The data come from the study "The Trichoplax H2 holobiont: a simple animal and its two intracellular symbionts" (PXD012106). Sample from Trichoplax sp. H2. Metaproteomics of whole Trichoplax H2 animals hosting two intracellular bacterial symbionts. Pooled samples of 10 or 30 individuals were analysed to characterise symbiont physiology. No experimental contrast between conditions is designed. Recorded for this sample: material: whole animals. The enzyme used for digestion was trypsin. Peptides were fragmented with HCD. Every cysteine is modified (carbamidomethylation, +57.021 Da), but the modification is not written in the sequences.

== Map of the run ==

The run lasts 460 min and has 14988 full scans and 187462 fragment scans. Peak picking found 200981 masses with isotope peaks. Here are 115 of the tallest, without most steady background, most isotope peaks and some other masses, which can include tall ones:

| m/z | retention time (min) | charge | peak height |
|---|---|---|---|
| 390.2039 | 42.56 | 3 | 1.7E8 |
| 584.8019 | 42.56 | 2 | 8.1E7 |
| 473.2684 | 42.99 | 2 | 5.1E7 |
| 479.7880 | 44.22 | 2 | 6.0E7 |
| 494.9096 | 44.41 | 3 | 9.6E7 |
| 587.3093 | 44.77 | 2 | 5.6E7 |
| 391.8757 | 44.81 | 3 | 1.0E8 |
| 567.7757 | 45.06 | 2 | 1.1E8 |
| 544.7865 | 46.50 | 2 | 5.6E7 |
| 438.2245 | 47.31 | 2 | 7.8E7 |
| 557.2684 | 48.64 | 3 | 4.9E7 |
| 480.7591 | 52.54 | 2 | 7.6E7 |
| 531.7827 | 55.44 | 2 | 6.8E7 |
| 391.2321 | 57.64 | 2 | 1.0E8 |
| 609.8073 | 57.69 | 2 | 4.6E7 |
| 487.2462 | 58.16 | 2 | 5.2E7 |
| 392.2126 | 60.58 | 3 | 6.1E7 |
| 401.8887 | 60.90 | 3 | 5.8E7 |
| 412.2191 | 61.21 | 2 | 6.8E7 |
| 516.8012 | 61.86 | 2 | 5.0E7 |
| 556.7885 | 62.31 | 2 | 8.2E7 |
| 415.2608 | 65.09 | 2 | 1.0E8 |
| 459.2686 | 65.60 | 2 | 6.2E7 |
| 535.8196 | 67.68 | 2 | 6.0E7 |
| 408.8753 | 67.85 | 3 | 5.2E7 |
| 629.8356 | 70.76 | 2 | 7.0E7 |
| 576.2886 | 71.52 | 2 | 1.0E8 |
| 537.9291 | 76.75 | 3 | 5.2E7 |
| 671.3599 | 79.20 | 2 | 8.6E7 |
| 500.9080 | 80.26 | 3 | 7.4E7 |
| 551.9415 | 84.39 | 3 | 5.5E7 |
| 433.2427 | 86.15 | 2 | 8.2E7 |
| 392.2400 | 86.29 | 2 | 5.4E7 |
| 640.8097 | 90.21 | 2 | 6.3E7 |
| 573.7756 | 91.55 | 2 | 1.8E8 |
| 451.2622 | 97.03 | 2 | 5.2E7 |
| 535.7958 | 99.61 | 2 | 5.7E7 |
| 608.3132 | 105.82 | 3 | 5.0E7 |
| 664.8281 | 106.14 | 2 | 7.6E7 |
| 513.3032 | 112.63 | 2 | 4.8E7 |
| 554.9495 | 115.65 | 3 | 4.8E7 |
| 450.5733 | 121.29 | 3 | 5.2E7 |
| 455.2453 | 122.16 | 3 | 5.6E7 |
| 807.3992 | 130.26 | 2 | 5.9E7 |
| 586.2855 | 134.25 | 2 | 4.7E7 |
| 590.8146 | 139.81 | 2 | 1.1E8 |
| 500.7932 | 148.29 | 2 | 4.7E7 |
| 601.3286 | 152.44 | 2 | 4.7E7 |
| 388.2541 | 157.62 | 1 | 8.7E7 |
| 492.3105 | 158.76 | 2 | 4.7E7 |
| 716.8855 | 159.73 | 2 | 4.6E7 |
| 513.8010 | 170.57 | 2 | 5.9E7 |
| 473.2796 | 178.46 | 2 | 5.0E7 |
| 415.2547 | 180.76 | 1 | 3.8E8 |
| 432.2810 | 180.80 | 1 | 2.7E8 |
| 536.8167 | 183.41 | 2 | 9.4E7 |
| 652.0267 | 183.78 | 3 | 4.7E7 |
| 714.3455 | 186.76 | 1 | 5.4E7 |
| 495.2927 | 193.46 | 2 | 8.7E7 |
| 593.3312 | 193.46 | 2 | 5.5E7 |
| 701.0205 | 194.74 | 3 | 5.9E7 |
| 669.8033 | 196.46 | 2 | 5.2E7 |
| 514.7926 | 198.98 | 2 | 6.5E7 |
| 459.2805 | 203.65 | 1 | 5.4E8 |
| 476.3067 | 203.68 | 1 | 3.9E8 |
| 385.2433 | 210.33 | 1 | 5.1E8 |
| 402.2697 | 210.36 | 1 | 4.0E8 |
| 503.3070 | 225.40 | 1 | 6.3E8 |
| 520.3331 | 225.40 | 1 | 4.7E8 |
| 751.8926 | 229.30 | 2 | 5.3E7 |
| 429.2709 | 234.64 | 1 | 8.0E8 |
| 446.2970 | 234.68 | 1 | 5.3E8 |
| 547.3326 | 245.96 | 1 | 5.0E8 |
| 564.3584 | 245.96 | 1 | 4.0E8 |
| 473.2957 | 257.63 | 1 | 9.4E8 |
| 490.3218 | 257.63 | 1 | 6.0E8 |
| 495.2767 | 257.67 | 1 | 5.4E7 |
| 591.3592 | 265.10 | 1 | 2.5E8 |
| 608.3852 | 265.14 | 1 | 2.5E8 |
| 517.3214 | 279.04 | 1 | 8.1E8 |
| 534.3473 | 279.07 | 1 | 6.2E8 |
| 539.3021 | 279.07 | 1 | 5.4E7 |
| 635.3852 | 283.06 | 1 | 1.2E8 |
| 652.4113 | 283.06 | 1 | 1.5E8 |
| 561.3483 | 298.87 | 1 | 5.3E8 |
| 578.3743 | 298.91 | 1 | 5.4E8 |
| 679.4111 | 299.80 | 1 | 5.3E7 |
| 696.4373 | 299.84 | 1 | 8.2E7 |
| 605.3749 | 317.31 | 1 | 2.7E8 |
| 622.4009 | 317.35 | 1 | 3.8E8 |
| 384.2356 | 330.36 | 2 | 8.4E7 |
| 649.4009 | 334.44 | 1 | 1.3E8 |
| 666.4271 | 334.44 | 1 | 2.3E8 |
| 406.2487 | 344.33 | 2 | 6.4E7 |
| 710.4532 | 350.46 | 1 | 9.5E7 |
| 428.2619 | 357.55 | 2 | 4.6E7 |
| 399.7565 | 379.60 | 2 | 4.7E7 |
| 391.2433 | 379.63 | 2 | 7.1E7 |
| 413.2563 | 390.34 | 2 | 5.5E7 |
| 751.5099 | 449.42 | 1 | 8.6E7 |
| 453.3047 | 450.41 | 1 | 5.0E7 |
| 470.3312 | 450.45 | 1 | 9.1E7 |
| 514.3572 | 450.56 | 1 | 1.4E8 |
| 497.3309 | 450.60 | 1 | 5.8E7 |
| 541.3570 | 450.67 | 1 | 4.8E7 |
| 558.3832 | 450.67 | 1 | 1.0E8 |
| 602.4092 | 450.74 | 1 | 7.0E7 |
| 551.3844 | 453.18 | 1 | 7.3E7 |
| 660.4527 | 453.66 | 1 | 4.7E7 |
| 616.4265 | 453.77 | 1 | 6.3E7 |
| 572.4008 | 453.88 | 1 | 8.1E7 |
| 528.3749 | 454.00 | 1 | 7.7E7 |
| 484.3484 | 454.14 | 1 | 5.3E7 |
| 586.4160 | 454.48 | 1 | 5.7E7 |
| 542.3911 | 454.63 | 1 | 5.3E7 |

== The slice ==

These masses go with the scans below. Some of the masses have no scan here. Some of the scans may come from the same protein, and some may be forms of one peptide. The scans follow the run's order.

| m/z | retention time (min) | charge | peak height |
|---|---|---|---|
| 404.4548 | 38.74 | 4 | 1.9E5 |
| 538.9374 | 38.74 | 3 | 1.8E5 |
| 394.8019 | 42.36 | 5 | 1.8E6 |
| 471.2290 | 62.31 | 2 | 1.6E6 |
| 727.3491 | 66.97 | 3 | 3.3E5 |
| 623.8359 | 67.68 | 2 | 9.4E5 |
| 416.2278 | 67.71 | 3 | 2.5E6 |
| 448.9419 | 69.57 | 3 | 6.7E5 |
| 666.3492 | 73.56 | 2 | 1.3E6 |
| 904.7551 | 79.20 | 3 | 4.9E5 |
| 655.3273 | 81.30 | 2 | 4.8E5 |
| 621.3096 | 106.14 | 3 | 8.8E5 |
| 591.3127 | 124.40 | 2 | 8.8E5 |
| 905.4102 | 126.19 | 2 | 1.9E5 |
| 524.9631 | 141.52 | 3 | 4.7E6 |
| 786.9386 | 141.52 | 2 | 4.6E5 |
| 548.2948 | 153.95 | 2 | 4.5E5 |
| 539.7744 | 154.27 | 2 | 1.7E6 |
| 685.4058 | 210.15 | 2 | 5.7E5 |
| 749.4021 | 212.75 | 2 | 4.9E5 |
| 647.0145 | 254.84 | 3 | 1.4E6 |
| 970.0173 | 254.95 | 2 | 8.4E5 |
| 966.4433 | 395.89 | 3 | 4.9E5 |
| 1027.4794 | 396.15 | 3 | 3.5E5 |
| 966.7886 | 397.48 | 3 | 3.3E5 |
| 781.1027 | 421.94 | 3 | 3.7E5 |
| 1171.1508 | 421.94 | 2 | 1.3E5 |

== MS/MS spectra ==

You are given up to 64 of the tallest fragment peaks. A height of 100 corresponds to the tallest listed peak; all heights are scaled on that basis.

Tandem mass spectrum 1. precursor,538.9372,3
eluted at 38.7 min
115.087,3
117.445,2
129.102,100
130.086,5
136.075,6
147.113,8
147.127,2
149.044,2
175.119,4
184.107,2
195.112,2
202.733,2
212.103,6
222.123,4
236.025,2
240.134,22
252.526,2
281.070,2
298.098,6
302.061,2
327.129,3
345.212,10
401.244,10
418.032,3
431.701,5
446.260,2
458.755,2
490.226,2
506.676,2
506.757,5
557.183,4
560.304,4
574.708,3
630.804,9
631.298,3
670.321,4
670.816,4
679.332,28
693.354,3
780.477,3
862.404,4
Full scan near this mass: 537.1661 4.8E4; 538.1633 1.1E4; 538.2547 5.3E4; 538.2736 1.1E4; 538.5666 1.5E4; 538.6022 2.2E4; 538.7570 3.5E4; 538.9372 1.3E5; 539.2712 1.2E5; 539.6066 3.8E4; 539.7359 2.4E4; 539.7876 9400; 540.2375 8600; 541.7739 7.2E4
Call: EKPNDDDIKNTPTK
Posterior probability: 99%
Competing matches: nothing close
Protein: FAM21/CAPZIP domain-containing protein (TRIADDRAFT_51354, B3RIT0, Trichoplax adhaerens)
Annotated peaks: 129.102: y1-H2O, 130.086: y1-NH3, 147.113: y1, 240.134: b2-H2O, 327.129: internal PND, 345.212: y3, 401.244: y7++, 446.260: y4, 458.755: y8++, 557.183: internal PNDDD, 560.304: y5, 630.804: y11++, 670.321: y12-H2O++, 670.816: y12-NH3++, 679.332: y12++

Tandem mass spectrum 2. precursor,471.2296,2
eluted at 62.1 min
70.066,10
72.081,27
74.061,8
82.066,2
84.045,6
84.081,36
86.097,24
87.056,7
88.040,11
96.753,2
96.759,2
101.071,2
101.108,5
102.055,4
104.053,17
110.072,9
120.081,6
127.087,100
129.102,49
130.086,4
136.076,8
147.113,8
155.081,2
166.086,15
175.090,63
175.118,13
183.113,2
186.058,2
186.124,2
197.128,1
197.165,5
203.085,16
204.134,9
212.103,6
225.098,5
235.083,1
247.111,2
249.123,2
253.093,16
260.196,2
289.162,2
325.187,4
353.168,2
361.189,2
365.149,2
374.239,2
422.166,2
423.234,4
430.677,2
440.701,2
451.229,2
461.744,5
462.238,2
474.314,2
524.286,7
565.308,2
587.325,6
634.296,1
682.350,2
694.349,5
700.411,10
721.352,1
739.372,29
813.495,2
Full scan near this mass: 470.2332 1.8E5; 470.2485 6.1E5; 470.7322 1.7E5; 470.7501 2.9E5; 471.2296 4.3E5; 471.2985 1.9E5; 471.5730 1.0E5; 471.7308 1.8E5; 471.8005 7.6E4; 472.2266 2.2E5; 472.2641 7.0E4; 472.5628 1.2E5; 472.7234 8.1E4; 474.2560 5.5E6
Call: AMGGTTTFR
Posterior probability: 98%
Competing matches: nothing close
Protein: Phosphoserine phosphatase (TRIADDRAFT_49601, B3RK08, Trichoplax adhaerens)
Annotated peaks: 74.061: imm(T), 104.053: imm(M), 120.081: imm(F), 175.090: a2, 175.118: y1, 203.085: b2, 423.234: y3, 524.286: y4, 682.350: y6, 739.372: y7

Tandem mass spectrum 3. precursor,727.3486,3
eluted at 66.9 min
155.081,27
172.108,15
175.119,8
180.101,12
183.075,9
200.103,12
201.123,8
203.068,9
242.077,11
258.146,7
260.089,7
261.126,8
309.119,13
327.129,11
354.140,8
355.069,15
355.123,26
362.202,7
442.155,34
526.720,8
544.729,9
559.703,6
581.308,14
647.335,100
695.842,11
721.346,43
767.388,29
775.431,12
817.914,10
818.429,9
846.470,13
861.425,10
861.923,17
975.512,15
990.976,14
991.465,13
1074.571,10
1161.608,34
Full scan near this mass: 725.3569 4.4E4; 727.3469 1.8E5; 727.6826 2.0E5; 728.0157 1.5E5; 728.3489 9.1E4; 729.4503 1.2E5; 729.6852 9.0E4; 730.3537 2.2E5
Call: QAGDSSTGDSISVEAKPSTSQK
Posterior probability: 99%
Competing matches: nothing close
Protein: FAM21/CAPZIP domain-containing protein (TRIADDRAFT_51354, B3RIT0, Trichoplax adhaerens)
Annotated peaks: 172.108: a2, 183.075: b2-NH3, 200.103: b2, 201.123: internal SI, 203.068: internal DS, 242.077: internal GDS-H2O, 258.146: y2-NH3, 260.089: internal GDS, 354.140: b4-H2O, 355.123: b4-NH3, 362.202: y3, 442.155: b5-NH3, 581.308: y11++, 647.335: y6, 721.346: p-H2O+++, 767.388: y15++, 775.431: y7, 817.914: y16++, 846.470: y8, 861.425: y17++, 861.923: y17++ isotope, 975.512: y9, 990.976: y20++, 1074.571: y10, 1161.608: y11

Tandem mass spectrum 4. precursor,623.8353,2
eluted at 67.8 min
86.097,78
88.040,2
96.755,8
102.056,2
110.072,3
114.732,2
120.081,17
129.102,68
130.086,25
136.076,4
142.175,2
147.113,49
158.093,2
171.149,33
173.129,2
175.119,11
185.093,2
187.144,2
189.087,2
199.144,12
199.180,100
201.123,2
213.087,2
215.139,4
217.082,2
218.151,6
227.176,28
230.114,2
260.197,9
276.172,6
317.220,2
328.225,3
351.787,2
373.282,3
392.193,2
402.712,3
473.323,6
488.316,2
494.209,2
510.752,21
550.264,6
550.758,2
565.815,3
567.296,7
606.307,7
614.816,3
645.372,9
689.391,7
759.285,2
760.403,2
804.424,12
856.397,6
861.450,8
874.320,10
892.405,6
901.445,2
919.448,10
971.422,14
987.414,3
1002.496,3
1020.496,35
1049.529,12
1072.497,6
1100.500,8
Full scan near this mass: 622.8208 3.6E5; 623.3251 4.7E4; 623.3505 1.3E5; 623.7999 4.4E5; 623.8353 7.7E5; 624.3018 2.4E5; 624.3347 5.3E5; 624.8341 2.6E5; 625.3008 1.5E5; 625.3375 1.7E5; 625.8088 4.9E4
Call: LITDDTDRVAK
Posterior probability: 99%
Competing matches: nothing close
Protein: Uncharacterized protein (TRIADDRAFT_56747, B3RWH1, Trichoplax adhaerens)
Annotated peaks: 86.097: imm(L/I), 88.040: imm(D), 129.102: y1-H2O, 130.086: y1-NH3, 147.113: y1, 187.144: internal IT-CO, 189.087: internal TD-CO, 199.180: a2, 201.123: y2-NH3, 215.139: internal IT, 217.082: internal TD, 218.151: y2, 227.176: b2, 317.220: y3, 328.225: b3, 402.712: y7++, 473.323: y4, 510.752: y9++, 567.296: y10++, 689.391: y6, 804.424: y7, 901.445: y8-H2O, 919.448: y8, 1002.496: y9-H2O, 1020.496: y9

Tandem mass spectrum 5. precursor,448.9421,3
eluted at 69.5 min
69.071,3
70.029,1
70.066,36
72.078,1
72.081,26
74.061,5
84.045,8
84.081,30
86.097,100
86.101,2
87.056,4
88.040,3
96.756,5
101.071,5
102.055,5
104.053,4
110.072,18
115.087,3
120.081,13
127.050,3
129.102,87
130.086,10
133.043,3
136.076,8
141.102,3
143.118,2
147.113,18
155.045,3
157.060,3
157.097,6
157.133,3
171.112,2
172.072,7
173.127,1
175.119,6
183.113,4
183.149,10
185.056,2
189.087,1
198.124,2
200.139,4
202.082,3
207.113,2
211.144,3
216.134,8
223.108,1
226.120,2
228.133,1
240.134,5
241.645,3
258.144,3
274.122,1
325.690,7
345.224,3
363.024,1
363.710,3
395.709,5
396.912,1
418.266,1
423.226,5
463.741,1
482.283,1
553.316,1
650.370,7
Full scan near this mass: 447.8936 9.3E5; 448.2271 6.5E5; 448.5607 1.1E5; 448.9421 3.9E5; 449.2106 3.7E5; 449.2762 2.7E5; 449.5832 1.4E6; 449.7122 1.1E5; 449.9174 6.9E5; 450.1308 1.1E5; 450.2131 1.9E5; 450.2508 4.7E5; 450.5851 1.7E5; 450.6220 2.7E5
Call: GVISKPIPAHGIR
Posterior probability: 95%
Competing matches: nothing close
Protein: Inositol-1-monophosphatase (TRIADDRAFT_52515, B3RIZ8, Trichoplax adhaerens)
Annotated peaks: 70.066: imm(P), 72.081: imm(V), 84.081: imm(K-NH3), 86.097: imm(L/I), 110.072: imm(H), 129.102: a2, 143.118: internal GI-CO, 157.097: b2, 171.112: internal GI, 175.119: y1, 183.149: internal PI-CO, 198.124: internal SK-H2O, 211.144: internal PI, 216.134: internal SK, 241.645: y4++, 325.690: y6++, 345.224: y3, 396.912: y11+++, 482.283: y4, 553.316: y5, 650.370: y6

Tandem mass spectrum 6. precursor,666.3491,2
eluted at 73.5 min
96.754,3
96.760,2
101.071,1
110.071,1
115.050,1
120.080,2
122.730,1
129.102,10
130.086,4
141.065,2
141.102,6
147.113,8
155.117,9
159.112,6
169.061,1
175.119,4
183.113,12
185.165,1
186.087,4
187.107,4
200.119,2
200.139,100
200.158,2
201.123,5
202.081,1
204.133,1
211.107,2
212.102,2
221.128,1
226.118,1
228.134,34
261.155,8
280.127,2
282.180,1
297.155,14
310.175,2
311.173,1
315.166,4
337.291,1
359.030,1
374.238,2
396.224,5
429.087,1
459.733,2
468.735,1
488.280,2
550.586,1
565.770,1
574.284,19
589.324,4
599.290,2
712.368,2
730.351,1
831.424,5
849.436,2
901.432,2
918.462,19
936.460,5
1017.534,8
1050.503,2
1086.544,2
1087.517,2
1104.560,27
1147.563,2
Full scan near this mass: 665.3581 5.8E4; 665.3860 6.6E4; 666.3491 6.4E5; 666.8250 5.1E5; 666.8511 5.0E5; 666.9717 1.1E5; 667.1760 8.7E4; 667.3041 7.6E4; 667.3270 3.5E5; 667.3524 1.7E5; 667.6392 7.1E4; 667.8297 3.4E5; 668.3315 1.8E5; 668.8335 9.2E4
Call: NISVSNQTNLNK
Posterior probability: 99%
Competing matches: nothing close
Protein: Inositol-1-monophosphatase (TRIADDRAFT_52515, B3RIZ8, Trichoplax adhaerens)
Annotated peaks: 101.071: imm(Q), 129.102: y1-H2O, 130.086: y1-NH3, 147.113: y1, 159.112: internal SV-CO, 183.113: internal IS-H2O, 187.107: internal SV, 200.139: a2, 201.123: internal IS, 202.081: internal SN, 211.107: b2-NH3, 228.134: b2, 261.155: y2, 297.155: b3-H2O, 315.166: b3, 374.238: y3, 396.224: b4-H2O, 459.733: y8++, 488.280: y4, 589.324: y5, 831.424: y7, 901.432: y8-NH3, 918.462: y8, 1017.534: y9, 1086.544: y10-H2O, 1087.517: y10-NH3, 1104.560: y10
Further peaks fit a co-eluting peptide: ANPNSHLNFYR, 2+, precursor 666.83. Ions: 175.119: y1, 186.087: b2, 599.290: y4, 849.436: y6, 936.460: y7, 1050.503: y8, 1147.563: y9

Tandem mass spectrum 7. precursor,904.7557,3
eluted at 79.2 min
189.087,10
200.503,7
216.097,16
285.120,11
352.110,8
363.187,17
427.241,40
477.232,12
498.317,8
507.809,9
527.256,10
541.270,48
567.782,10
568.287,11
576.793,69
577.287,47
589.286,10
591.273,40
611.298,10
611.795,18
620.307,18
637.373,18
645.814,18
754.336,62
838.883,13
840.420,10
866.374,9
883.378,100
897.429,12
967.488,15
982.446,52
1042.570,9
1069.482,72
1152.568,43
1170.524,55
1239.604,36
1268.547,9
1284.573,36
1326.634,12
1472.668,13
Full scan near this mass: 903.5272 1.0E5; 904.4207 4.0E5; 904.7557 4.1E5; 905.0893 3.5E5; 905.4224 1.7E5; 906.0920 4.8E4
Call: VGNRPLTGGDNASSTNTSVEYNNSEK via the M+1 peak
Posterior probability: 99%
Competing matches: nothing close
Protein: FAM21/CAPZIP domain-containing protein (TRIADDRAFT_51354, B3RIT0, Trichoplax adhaerens)
Annotated peaks: 189.087: internal ST, 216.097: internal TN, 363.187: y3, 427.241: b4, 477.232: y4, 541.270: b11++, 567.782: b12-H2O++, 568.287: b12-NH3++, 576.793: b12++, 591.273: y5, 611.298: b13-H2O++, 611.795: b13-NH3++, 620.307: b13++, 637.373: b6, 754.336: y6, 883.378: y7, 967.488: b10, 982.446: y8, 1069.482: y9, 1152.568: b12, 1170.524: y10, 1239.604: b13, 1284.573: y11, 1326.634: b14, 1472.668: y13

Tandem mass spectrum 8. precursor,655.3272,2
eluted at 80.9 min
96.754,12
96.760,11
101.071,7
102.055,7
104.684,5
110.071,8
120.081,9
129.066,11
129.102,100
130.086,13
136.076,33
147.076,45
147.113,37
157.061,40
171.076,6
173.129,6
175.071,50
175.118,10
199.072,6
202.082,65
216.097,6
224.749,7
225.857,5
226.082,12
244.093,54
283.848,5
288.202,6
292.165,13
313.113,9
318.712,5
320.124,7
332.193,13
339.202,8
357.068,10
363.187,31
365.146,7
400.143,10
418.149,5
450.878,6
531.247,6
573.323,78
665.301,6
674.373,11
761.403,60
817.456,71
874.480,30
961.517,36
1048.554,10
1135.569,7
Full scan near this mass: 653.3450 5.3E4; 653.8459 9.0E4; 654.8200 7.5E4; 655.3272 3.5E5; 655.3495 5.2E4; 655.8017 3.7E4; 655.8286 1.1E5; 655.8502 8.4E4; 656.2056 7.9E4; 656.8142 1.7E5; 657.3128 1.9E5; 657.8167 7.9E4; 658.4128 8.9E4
Call: SSSSSLSTPISEK
Posterior probability: 99%
Competing matches: nothing close
Protein: FAM21/CAPZIP domain-containing protein (TRIADDRAFT_51354, B3RIT0, Trichoplax adhaerens)
Annotated peaks: 102.055: imm(E), 129.102: y1-H2O, 130.086: y1-NH3, 147.076: a2, 147.113: y1, 157.061: b2-H2O, 175.071: b2, 244.093: b3-H2O, 363.187: y3, 573.323: y5, 674.373: y6, 761.403: y7, 874.480: y8, 961.517: y9, 1048.554: y10

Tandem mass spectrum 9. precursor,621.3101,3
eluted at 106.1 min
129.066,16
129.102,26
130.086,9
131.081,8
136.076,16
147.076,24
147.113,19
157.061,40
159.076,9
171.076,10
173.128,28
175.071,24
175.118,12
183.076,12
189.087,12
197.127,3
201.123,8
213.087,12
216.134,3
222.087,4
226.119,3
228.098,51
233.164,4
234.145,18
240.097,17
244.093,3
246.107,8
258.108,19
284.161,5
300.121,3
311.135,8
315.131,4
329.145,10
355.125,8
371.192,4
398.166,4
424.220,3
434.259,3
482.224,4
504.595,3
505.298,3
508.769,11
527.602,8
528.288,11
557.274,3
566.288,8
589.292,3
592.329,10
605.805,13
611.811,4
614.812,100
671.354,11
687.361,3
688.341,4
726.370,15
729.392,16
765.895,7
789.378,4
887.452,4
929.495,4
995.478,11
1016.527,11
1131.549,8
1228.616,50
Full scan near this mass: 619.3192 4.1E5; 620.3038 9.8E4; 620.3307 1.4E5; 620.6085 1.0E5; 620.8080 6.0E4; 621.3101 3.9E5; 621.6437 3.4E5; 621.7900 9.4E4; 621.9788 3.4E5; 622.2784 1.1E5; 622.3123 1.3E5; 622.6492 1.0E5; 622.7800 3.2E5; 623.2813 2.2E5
Call: SSASTSIPDSSLHSASLSK
Posterior probability: 99%
Competing matches: nothing close
Protein: FAM21/CAPZIP domain-containing protein (TRIADDRAFT_51354, B3RIT0, Trichoplax adhaerens)
Annotated peaks: 129.102: y1-H2O, 130.086: y1-NH3, 131.081: internal SA-CO, 147.076: a2, 147.113: y1, 157.061: b2-H2O, 159.076: internal SA, 171.076: internal ST-H2O, 173.128: internal SI-CO, 175.071: b2, 189.087: internal ST, 201.123: internal SI, 213.087: internal PD, 216.134: y2-H2O, 228.098: b3-H2O, 234.145: y2, 246.107: b3, 300.121: internal PDS, 315.131: b4-H2O, 434.259: y4, 505.298: y5, 508.769: y10++, 557.274: y11-H2O++, 566.288: y11++, 592.329: y6, 605.805: y12-H2O++, 614.812: y12++, 671.354: y13++, 729.392: y7, 929.495: y9, 1016.527: y10, 1131.549: y11, 1228.616: y12

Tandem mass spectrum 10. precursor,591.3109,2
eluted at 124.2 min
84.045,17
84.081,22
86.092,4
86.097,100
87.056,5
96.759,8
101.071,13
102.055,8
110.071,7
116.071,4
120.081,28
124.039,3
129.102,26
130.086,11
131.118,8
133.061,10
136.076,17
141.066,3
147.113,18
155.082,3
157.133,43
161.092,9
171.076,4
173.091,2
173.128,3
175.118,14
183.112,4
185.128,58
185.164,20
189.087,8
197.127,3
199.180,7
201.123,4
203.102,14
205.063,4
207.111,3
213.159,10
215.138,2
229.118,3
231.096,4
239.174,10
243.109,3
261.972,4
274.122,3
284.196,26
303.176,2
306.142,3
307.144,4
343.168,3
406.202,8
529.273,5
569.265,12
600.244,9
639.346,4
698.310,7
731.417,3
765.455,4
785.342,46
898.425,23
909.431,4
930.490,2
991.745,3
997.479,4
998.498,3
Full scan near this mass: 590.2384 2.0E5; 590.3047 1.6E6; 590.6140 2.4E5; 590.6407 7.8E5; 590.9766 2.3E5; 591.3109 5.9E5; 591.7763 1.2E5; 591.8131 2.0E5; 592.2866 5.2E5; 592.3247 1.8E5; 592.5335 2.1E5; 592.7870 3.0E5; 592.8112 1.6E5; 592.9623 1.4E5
Call: ALVISEYGSSR
Posterior probability: 99%
Competing matches: nothing close
Protein: Inositol-1-monophosphatase (TRIADDRAFT_52515, B3RIZ8, Trichoplax adhaerens)
Annotated peaks: 84.045: imm(E-H2O), 86.097: imm(L/I), 102.055: imm(E), 136.076: imm(Y), 157.133: a2, 173.128: internal IS-CO, 175.118: y1, 183.112: internal IS-H2O, 185.128: b2, 185.164: internal LV-CO, 201.123: internal IS, 213.159: internal LV, 284.196: b3, 406.202: y4, 569.265: y5, 698.310: y6, 785.342: y7, 898.425: y8, 997.479: y9

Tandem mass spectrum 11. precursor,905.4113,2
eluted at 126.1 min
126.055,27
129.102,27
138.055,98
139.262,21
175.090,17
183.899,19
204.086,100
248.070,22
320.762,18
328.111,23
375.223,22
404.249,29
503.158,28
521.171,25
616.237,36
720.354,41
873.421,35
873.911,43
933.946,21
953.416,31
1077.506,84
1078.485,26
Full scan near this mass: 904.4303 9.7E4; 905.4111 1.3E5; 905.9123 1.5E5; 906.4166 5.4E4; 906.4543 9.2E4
Call: SCSADLVTQTDQEVEK
Posterior probability: 90%
Competing matches: nothing close
Protein: Inositol-1-monophosphatase (TRIADDRAFT_52515, B3RIZ8, Trichoplax adhaerens)
Annotated peaks: 129.102: y1-H2O, 248.070: b2, 375.223: y3, 503.158: b5-H2O, 521.171: b5, 616.237: b6-H2O, 1077.506: y9

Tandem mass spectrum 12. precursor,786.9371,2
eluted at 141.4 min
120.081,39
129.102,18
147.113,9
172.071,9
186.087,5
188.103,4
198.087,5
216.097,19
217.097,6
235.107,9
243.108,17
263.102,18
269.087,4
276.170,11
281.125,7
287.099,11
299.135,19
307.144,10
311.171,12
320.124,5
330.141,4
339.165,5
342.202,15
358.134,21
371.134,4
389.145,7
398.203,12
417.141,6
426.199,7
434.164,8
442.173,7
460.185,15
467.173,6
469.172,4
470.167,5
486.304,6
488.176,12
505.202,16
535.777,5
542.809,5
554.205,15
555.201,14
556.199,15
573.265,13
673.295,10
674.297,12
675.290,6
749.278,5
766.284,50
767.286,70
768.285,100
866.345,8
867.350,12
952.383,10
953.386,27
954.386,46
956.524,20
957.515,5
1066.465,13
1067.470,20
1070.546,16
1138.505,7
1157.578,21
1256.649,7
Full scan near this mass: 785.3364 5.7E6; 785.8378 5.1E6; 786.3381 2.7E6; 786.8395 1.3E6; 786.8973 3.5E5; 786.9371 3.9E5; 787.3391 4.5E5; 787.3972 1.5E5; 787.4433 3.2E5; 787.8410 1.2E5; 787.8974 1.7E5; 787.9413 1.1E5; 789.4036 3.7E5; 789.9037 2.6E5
Call: LDIFKPNQQTLQK
Posterior probability: 90%
Competing matches: nothing close
Protein: Phosphoserine phosphatase (TRIADDRAFT_49601, B3RK08, Trichoplax adhaerens)
Annotated peaks: 120.081: imm(F), 129.102: y1-H2O, 147.113: y1, 342.202: b3, 542.809: y9++, 956.524: b8

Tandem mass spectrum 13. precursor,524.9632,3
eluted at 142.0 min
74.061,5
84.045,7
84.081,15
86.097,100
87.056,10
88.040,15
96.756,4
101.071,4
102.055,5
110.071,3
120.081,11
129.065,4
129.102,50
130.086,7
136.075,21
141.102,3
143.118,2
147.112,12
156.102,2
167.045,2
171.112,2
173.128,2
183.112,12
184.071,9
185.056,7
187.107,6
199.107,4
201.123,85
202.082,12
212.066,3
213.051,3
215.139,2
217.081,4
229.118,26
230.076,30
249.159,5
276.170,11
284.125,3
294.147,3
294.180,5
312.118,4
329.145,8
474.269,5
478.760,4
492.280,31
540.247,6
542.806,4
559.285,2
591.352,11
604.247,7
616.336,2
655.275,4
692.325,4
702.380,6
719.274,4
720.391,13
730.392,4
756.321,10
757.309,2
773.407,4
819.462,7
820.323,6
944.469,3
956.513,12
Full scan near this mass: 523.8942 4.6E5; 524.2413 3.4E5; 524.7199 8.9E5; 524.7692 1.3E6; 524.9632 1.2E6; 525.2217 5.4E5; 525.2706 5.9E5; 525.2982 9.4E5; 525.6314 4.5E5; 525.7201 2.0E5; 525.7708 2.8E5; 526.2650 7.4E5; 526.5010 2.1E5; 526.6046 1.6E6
The same neutral mass as scan 12, in a different charge state. The peaks in common include that scan's b8, y1 and y9++.
Call: LDIFKPNQQTLQK
Posterior probability: 99%
Competing matches: nothing close
Protein: Phosphoserine phosphatase (TRIADDRAFT_49601, B3RK08, Trichoplax adhaerens)
Annotated peaks: 74.061: y1++, 84.045: imm(Q-NH3), 84.081: imm(K-NH3), 86.097: imm(L/I), 87.056: imm(N), 88.040: imm(D), 101.071: imm(Q), 120.081: imm(F), 129.102: y1-H2O, 130.086: y1-NH3, 147.112: y1, 201.123: a2, 229.118: b2, 478.760: b8++, 542.806: y9++, 616.336: y10++, 730.392: y12++, 956.513: b8

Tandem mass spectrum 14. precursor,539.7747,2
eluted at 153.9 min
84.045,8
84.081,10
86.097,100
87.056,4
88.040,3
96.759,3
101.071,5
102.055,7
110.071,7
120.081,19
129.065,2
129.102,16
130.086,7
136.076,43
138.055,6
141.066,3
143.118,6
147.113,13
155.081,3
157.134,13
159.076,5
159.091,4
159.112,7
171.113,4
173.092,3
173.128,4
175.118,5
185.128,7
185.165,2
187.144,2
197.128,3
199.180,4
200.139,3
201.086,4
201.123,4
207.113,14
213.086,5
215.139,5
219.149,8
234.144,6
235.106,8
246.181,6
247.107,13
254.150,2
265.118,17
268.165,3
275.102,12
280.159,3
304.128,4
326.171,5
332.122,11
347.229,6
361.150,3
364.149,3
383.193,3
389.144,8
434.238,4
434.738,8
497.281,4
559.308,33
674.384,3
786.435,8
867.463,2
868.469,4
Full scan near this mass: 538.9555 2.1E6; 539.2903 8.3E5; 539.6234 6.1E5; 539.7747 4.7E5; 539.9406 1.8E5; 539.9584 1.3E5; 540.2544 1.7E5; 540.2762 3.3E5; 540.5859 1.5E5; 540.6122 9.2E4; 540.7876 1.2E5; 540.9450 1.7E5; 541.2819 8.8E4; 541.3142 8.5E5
Call: EYGGLPDLSK
Posterior probability: 99%
Competing matches: nothing close
Protein: Uncharacterized protein (TRIADDRAFT_56747, B3RWH1, Trichoplax adhaerens)
Annotated peaks: 84.045: imm(E-H2O), 84.081: imm(K-NH3), 86.097: imm(L/I), 88.040: imm(D), 102.055: a1, 129.102: y1-H2O, 130.086: y1-NH3, 136.076: imm(Y), 143.118: internal GL-CO, 147.113: y1, 171.113: internal GL, 173.128: internal LS-CO, 201.123: internal LS, 213.086: internal PD, 234.144: y2, 265.118: a2, 268.165: internal GLP, 275.102: b2-H2O, 280.159: y5++, 326.171: internal LPD, 332.122: b3-H2O, 347.229: y3, 383.193: internal GLPD, 389.144: b4-H2O, 559.308: y5, 786.435: y8

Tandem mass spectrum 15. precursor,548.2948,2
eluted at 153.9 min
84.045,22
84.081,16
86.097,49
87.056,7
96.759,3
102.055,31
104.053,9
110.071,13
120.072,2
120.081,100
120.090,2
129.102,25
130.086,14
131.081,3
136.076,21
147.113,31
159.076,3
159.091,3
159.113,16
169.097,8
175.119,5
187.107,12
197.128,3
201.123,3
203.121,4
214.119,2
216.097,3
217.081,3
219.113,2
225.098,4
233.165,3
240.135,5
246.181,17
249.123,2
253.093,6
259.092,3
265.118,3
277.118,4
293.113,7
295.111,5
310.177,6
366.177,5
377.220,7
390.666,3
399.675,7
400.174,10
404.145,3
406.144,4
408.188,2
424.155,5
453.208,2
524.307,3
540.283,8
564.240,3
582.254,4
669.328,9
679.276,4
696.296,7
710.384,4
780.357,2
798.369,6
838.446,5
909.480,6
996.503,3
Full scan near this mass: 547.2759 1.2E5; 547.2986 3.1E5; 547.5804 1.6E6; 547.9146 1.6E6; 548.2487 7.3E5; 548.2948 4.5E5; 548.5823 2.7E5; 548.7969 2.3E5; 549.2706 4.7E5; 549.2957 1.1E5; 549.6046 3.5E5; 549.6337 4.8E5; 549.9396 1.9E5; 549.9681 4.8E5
Call: VSAGAWTIYK
Posterior probability: 99%
Competing matches: nothing close
Protein: Uncharacterized protein (TRIADDRAFT_56747, B3RWH1, Trichoplax adhaerens)
Annotated peaks: 84.081: imm(K-NH3), 86.097: imm(L/I), 129.102: y1-H2O, 130.086: y1-NH3, 136.076: imm(Y), 147.113: y1, 159.091: imm(W), 159.113: a2, 169.097: b2-H2O, 187.107: b2, 216.097: internal SAG, 240.135: b3-H2O, 310.177: y2, 524.307: y4, 710.384: y5, 838.446: y7, 909.480: y8, 996.503: y9

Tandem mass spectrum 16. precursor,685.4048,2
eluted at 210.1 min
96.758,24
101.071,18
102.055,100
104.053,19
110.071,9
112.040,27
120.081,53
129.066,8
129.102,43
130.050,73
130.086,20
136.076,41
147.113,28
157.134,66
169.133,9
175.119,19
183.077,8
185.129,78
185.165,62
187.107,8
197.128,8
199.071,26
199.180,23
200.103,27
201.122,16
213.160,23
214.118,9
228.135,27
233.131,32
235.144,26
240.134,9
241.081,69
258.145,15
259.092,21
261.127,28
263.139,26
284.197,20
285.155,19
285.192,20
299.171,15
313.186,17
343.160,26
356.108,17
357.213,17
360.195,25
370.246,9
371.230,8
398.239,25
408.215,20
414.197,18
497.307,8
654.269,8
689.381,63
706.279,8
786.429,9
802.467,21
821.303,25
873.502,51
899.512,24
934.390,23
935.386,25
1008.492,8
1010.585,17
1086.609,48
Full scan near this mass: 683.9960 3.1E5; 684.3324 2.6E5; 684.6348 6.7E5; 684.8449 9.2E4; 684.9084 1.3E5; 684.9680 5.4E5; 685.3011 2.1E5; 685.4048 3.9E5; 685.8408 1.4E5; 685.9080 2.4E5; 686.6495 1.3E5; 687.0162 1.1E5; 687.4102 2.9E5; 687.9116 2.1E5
Call: ALVGGVALPSASSIK
Posterior probability: 99%
Competing matches: nothing close
Protein: FAM21/CAPZIP domain-containing protein (TRIADDRAFT_51354, B3RIT0, Trichoplax adhaerens)
Annotated peaks: 129.102: y1-H2O, 130.086: y1-NH3, 147.113: y1, 157.134: a2, 185.129: b2, 214.118: internal VGG, 228.135: internal GVA, 284.197: b3, 285.155: internal GGVA, 313.186: internal VGGV, 343.160: internal PSAS, 370.246: a5, 398.239: b5, 497.307: b6, 689.381: y7, 802.467: y8, 873.502: y9, 1086.609: y12

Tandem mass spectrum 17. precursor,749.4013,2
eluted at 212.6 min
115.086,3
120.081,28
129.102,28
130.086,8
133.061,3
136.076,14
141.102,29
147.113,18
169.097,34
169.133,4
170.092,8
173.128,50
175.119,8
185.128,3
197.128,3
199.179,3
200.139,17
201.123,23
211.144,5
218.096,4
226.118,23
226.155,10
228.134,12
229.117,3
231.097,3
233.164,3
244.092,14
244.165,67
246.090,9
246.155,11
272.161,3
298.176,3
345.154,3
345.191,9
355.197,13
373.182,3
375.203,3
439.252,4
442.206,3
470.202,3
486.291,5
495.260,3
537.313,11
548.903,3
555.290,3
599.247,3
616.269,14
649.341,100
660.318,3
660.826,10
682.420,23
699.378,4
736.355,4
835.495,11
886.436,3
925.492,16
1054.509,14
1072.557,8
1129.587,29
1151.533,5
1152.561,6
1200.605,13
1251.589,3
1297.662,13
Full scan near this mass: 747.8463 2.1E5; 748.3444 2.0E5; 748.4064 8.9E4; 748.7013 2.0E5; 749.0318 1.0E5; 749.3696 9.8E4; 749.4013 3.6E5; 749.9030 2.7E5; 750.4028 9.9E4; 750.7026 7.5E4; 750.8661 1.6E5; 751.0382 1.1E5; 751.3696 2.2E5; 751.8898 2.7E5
Call: SLPAGFNEPVLEPK
Posterior probability: 99%
Competing matches: nothing close
Protein: FAM21/CAPZIP domain-containing protein (TRIADDRAFT_51354, B3RIT0, Trichoplax adhaerens)
Annotated peaks: 120.081: imm(F), 129.102: y1-H2O, 130.086: y1-NH3, 141.102: internal PA-CO, 147.113: y1, 169.097: internal PA, 169.133: internal PV-CO, 173.128: a2, 197.128: internal PV, 201.123: b2, 211.144: internal LP, 226.118: internal PAG, 226.155: y2-H2O, 244.092: internal NE, 244.165: y2, 298.176: b3, 355.197: y3-H2O, 439.252: internal EPVL, 486.291: y4, 555.290: b6-H2O, 616.269: internal PAGFNE, 649.341: y12++, 682.420: y6, 925.492: y8, 1072.557: y9, 1129.587: y10, 1200.605: y11, 1297.662: y12

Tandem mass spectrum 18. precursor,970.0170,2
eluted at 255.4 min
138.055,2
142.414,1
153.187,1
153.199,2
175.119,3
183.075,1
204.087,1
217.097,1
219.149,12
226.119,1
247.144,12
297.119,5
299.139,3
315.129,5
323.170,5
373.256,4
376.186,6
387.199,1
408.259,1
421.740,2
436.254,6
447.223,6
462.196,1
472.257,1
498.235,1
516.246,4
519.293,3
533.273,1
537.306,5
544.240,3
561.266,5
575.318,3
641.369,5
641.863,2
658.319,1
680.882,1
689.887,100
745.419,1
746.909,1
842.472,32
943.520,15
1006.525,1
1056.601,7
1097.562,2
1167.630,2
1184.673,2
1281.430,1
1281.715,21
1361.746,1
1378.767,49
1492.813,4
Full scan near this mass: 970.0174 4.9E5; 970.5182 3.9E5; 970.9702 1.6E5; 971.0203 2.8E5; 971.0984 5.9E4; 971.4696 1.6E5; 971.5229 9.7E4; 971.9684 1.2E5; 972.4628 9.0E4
Call: FVEANPPQLTPGLSDVVR
Posterior probability: 99%
Competing matches: nothing close
Protein: Phosphoserine phosphatase (TRIADDRAFT_49601, B3RK08, Trichoplax adhaerens)
Annotated peaks: 175.119: y1, 219.149: a2, 226.119: internal PQ, 247.144: b2, 297.119: internal EAN-H2O, 315.129: internal EAN, 323.170: internal PPQ, 373.256: y3, 376.186: b3, 436.254: internal PPQL, 447.223: b4, 533.273: a5, 537.306: internal PPQLT, 544.240: b5-NH3, 561.266: b5, 575.318: y5, 658.319: b6, 680.882: y13-H2O++, 689.887: y13++, 745.419: y7, 746.909: y14++, 842.472: y8, 943.520: y9, 1056.601: y10, 1097.562: b10, 1167.630: y11-NH3, 1281.715: y12, 1361.746: y13-NH3, 1378.767: y13, 1492.813: y14

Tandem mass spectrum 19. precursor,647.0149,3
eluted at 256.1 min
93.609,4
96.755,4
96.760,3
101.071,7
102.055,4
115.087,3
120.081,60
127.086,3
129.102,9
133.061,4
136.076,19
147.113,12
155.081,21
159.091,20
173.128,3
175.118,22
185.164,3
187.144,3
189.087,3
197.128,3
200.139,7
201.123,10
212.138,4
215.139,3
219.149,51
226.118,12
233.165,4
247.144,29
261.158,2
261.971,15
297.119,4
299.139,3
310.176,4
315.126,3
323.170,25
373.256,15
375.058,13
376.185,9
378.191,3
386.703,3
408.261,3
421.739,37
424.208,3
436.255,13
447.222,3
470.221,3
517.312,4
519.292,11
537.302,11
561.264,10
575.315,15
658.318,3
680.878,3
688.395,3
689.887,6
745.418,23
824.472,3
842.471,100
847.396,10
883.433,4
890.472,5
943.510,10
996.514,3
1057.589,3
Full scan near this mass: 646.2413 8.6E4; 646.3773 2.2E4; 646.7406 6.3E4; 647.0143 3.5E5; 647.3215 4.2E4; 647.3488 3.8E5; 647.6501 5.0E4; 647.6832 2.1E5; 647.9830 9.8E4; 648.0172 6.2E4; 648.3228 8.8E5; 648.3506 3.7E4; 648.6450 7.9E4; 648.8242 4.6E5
Same neutral mass as scan 18, in a different charge state. Recurring here: scan 18's b6, y1, y3, y5, y7, y8, y9 and y13++.
Call: FVEANPPQLTPGLSDVVR
Posterior probability: 99%
Competing matches: nothing close
Protein: Phosphoserine phosphatase (TRIADDRAFT_49601, B3RK08, Trichoplax adhaerens)
Annotated peaks: 101.071: imm(Q), 102.055: imm(E), 120.081: imm(F), 127.086: internal PG-CO, 155.081: internal PG, 173.128: internal LS-CO, 175.118: y1, 187.144: internal LT-CO, 197.128: internal LT-H2O, 201.123: internal LS, 215.139: internal LT, 219.149: a2, 226.118: internal PQ, 247.144: b2, 323.170: internal PPQ, 373.256: y3, 376.185: b3, 421.739: y8++, 436.255: internal PPQL, 447.222: b4, 470.221: internal PGLSD, 537.302: internal PPQLT, 561.264: b5, 575.315: y5, 658.318: b6, 680.878: y13-H2O++, 688.395: y6, 689.887: y13++, 745.418: y7, 842.471: y8, 883.433: b8, 943.510: y9, 996.514: b9

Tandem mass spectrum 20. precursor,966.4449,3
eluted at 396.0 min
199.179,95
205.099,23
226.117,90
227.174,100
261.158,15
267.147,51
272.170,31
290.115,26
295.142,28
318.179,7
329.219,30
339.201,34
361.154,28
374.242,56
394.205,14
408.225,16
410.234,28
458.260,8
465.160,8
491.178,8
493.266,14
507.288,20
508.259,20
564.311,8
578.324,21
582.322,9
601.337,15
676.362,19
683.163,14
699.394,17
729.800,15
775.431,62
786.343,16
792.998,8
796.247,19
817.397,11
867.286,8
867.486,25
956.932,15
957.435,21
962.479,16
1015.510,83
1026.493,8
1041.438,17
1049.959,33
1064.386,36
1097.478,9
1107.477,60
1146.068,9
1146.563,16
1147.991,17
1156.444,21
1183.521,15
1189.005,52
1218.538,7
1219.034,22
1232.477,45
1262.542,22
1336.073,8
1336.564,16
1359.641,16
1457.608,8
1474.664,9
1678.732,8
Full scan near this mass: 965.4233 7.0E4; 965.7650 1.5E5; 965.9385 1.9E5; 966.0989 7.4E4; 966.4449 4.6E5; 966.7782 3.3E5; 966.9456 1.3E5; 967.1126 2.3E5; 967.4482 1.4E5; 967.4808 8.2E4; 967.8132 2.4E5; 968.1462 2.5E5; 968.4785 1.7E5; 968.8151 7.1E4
Call: LLFFYN[Deamidated]GEYAGFDESQPTSESGGKPR
Posterior probability: 90%
Competing matches: nothing close
Protein: Phosphoserine phosphatase (TRIADDRAFT_49601, B3RK08, Trichoplax adhaerens)
Annotated peaks: 199.179: a2, 227.174: b2, 272.170: y2, 374.242: b3, 408.225: internal LFF, 465.160: internal YN[Deamidated]GE, 508.259: y10++, 601.337: y6, 956.932: y18++, 957.435: y18++ isotope, 1015.510: y10, 1049.959: y20++, 1107.477: y21++, 1189.005: y22++, 1262.542: y23++, 1336.073: y24++, 1336.564: y24++ isotope, 1359.641: y13, 1474.664: y14

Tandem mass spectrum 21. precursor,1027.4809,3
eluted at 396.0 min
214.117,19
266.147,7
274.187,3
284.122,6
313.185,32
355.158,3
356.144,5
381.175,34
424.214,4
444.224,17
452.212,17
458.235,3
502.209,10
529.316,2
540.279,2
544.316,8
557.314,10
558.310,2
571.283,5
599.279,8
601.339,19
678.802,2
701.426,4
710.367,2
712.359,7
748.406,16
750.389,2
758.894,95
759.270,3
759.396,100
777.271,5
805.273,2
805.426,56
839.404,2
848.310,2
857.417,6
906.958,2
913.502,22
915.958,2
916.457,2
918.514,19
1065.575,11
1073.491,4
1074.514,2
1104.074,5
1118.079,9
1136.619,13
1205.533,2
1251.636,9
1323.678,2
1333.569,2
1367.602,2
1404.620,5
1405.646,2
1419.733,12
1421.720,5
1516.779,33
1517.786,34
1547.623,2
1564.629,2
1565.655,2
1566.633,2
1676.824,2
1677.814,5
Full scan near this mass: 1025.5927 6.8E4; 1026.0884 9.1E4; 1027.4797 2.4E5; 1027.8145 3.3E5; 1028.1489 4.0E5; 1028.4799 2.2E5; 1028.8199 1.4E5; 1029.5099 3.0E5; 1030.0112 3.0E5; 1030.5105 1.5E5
Call: NVVMIGDGATDMEACPPADAFIGFGGNVVR
Posterior probability: 99%
Competing matches: nothing close
Protein: Phosphoserine phosphatase (TRIADDRAFT_49601, B3RK08, Trichoplax adhaerens)
Annotated peaks: 214.117: b2, 266.147: internal PPA, 274.187: y2, 284.122: internal PAD, 313.185: b3, 355.158: internal PADA, 381.175: internal PPAD, 444.224: b4, 452.212: internal PPADA, 529.316: a5, 540.279: b5-NH3, 544.316: y5, 557.314: b5, 599.279: internal PPADAF, 601.339: y6, 710.367: y14++, 748.406: y7, 750.389: y15-NH3++, 758.894: y15++, 759.396: y15++ isotope, 805.426: y8, 839.404: b9-H2O, 857.417: b9, 918.514: y9, 1065.575: y10, 1073.491: b11, 1136.619: y11, 1251.636: y12, 1333.569: b13, 1404.620: b14, 1419.733: y14, 1516.779: y15, 1517.786: y15 isotope, 1547.623: b15-NH3, 1564.629: b15, 1676.824: y16

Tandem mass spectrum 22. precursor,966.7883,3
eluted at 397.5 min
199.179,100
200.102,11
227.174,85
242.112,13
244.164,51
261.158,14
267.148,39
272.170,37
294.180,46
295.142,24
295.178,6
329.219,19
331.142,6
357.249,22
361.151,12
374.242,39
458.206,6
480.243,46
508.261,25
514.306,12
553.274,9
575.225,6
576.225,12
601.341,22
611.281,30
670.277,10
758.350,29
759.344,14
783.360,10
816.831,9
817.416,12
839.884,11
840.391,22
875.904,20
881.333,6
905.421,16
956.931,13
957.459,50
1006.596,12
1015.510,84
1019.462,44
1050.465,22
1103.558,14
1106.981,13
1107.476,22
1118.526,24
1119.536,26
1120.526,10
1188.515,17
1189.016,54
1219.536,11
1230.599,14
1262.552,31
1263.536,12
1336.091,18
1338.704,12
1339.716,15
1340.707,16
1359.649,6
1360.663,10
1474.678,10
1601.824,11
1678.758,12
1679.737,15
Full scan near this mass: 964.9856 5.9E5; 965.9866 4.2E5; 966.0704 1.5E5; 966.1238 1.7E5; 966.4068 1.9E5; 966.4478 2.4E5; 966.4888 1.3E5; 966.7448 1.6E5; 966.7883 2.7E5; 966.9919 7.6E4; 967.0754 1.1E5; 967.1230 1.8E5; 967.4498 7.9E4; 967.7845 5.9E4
Call: LLFFYNGEYAGFDESQPTSESGGKPR via the M+2 peak
Posterior probability: 65%
Competing matches: LLFFYN[Deamidated]GEYAGFDESQPTSESGGKPR via the M+1 peak (35%)
A deamidated peptide is hard to tell from a heavier isotope of the unmodified one.
Protein: Phosphoserine phosphatase (TRIADDRAFT_49601, B3RK08, Trichoplax adhaerens)
Annotated peaks for the leading candidate: 199.179: a2, 227.174: b2, 272.170: y2, 374.242: b3, 458.206: internal FFY, 508.261: y10++, 514.306: y5, 601.341: y6, 817.416: y8, 839.884: y16++, 840.391: y16++ isotope, 956.931: y18++, 1015.510: y10, 1106.981: y21++, 1107.476: y21++ isotope, 1188.515: y22++, 1189.016: y22++ isotope, 1230.599: y12, 1359.649: y13, 1360.663: y13 isotope, 1474.678: y14, 1678.758: y16

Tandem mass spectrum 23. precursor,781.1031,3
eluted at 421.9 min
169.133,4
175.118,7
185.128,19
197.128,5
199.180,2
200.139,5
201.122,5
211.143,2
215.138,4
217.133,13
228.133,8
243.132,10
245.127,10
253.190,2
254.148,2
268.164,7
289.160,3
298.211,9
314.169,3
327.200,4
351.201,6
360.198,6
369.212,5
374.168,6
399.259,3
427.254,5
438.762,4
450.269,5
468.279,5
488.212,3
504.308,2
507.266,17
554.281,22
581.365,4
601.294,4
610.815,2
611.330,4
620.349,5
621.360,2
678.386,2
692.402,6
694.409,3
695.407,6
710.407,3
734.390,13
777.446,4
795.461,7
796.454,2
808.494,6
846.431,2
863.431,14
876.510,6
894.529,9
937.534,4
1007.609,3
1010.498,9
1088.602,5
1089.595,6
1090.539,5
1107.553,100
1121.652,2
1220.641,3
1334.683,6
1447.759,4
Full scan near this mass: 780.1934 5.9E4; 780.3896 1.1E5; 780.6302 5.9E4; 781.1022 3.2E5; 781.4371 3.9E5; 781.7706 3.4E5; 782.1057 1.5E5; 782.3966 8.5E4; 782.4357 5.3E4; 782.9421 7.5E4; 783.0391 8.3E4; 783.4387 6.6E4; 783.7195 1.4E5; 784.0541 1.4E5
Call: AIIEPVATVLNIPFENIFANR
Posterior probability: 99%
Competing matches: nothing close
Protein: Phosphoserine phosphatase (TRIADDRAFT_49601, B3RK08, Trichoplax adhaerens)
Annotated peaks: 169.133: internal PV-CO, 175.118: y1, 185.128: b2, 197.128: internal PV, 200.139: internal LN-CO, 201.122: internal TV, 211.143: internal IP, 215.138: internal IE-CO, 217.133: internal PF-CO, 228.133: internal LN, 243.132: internal IE, 245.127: internal PF, 268.164: internal PVA, 289.160: y2, 298.211: b3, 327.200: internal VLN, 360.198: y3, 369.212: internal PVAT, 374.168: internal PFE, 399.259: a4, 427.254: b4, 468.279: internal PVATV, 488.212: internal PFEN, 507.266: y4, 554.281: y9++, 581.365: internal PVATVL, 601.294: internal PFENI, 610.815: y10++, 620.349: y5, 694.409: b7, 734.390: y6, 777.446: b8-H2O, 795.461: b8, 863.431: y7, 876.510: b9-H2O, 894.529: b9, 1007.609: b10, 1010.498: y8, 1090.539: y9-NH3, 1107.553: y9, 1121.652: b11, 1220.641: y10, 1334.683: y11, 1447.759: y12

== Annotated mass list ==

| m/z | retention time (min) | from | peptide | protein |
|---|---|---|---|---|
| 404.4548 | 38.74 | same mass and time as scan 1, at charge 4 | EKPNDDDIKNTPTK | FAM21/CAPZIP domain-containing protein (B3RIT0) |
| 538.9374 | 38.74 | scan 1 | EKPNDDDIKNTPTK | FAM21/CAPZIP domain-containing protein (B3RIT0) |
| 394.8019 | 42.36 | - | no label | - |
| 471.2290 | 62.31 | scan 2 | AMGGTTTFR | Phosphoserine phosphatase (B3RK08) |
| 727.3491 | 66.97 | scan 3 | QAGDSSTGDSISVEAKPSTSQK | FAM21/CAPZIP domain-containing protein (B3RIT0) |
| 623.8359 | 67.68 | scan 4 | LITDDTDRVAK | Uncharacterized protein (B3RWH1) |
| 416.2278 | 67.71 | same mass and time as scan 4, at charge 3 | LITDDTDRVAK | Uncharacterized protein (B3RWH1) |
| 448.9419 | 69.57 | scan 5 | GVISKPIPAHGIR | Inositol-1-monophosphatase (B3RIZ8) |
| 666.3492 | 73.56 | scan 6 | NISVSNQTNLNK | Inositol-1-monophosphatase (B3RIZ8) |
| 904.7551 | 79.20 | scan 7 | VGNRPLTGGDNASSTNTSVEYNNSEK via the M+1 peak | FAM21/CAPZIP domain-containing protein (B3RIT0) |
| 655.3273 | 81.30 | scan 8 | SSSSSLSTPISEK | FAM21/CAPZIP domain-containing protein (B3RIT0) |
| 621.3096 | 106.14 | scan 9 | SSASTSIPDSSLHSASLSK | FAM21/CAPZIP domain-containing protein (B3RIT0) |
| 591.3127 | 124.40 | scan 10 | ALVISEYGSSR | Inositol-1-monophosphatase (B3RIZ8) |
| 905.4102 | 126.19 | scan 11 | SCSADLVTQTDQEVEK | Inositol-1-monophosphatase (B3RIZ8) |
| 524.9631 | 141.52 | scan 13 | LDIFKPNQQTLQK | Phosphoserine phosphatase (B3RK08) |
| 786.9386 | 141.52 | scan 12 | LDIFKPNQQTLQK | Phosphoserine phosphatase (B3RK08) |
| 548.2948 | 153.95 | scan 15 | VSAGAWTIYK | Uncharacterized protein (B3RWH1) |
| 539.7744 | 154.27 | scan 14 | EYGGLPDLSK | Uncharacterized protein (B3RWH1) |
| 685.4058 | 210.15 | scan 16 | ALVGGVALPSASSIK | FAM21/CAPZIP domain-containing protein (B3RIT0) |
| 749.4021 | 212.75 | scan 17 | SLPAGFNEPVLEPK | FAM21/CAPZIP domain-containing protein (B3RIT0) |
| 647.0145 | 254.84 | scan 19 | FVEANPPQLTPGLSDVVR | Phosphoserine phosphatase (B3RK08) |
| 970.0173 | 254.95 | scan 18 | FVEANPPQLTPGLSDVVR | Phosphoserine phosphatase (B3RK08) |
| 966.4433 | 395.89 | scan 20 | LLFFYN[Deamidated]GEYAGFDESQPTSESGGKPR | Phosphoserine phosphatase (B3RK08) |
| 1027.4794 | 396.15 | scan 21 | NVVMIGDGATDMEACPPADAFIGFGGNVVR | Phosphoserine phosphatase (B3RK08) |
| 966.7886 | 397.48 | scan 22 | LLFFYNGEYAGFDESQPTSESGGKPR via the M+2 peak (uncertain) | Phosphoserine phosphatase (B3RK08) |
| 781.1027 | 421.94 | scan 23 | AIIEPVATVLNIPFENIFANR | Phosphoserine phosphatase (B3RK08) |
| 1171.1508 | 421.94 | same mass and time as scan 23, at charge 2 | AIIEPVATVLNIPFENIFANR | Phosphoserine phosphatase (B3RK08) |

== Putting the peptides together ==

- Scans 1, 3, 7, 8, 9, 16 and 17: 7 peptides of FAM21/CAPZIP domain-containing protein (TRIADDRAFT_51354, B3RIT0, Trichoplax adhaerens). These scans cover residues 198-211, 487-500, 590-604, 1014-1026, 1042-1063, 1132-1150 and 1484-1509 of its 1607 residues.
- Scans 2, 12, 13, 18, 19, 20, 21, 22 and 23: 6 peptides of Phosphoserine phosphatase (TRIADDRAFT_49601, B3RK08, Trichoplax adhaerens). These scans cover residues 51-59, 66-96, 114-160 and 173-202 of its 226 residues.
- Scans 4, 14 and 15: 3 peptides of Uncharacterized protein (TRIADDRAFT_56747, B3RWH1, Trichoplax adhaerens). These scans cover residues 110-119, 176-185 and 211-221 of its 254 residues.
- Scans 5, 6, 10 and 11: 4 peptides of Inositol-1-monophosphatase (TRIADDRAFT_52515, B3RIZ8, Trichoplax adhaerens). These scans cover residues 36-51, 144-166 and 180-192 of its 277 residues.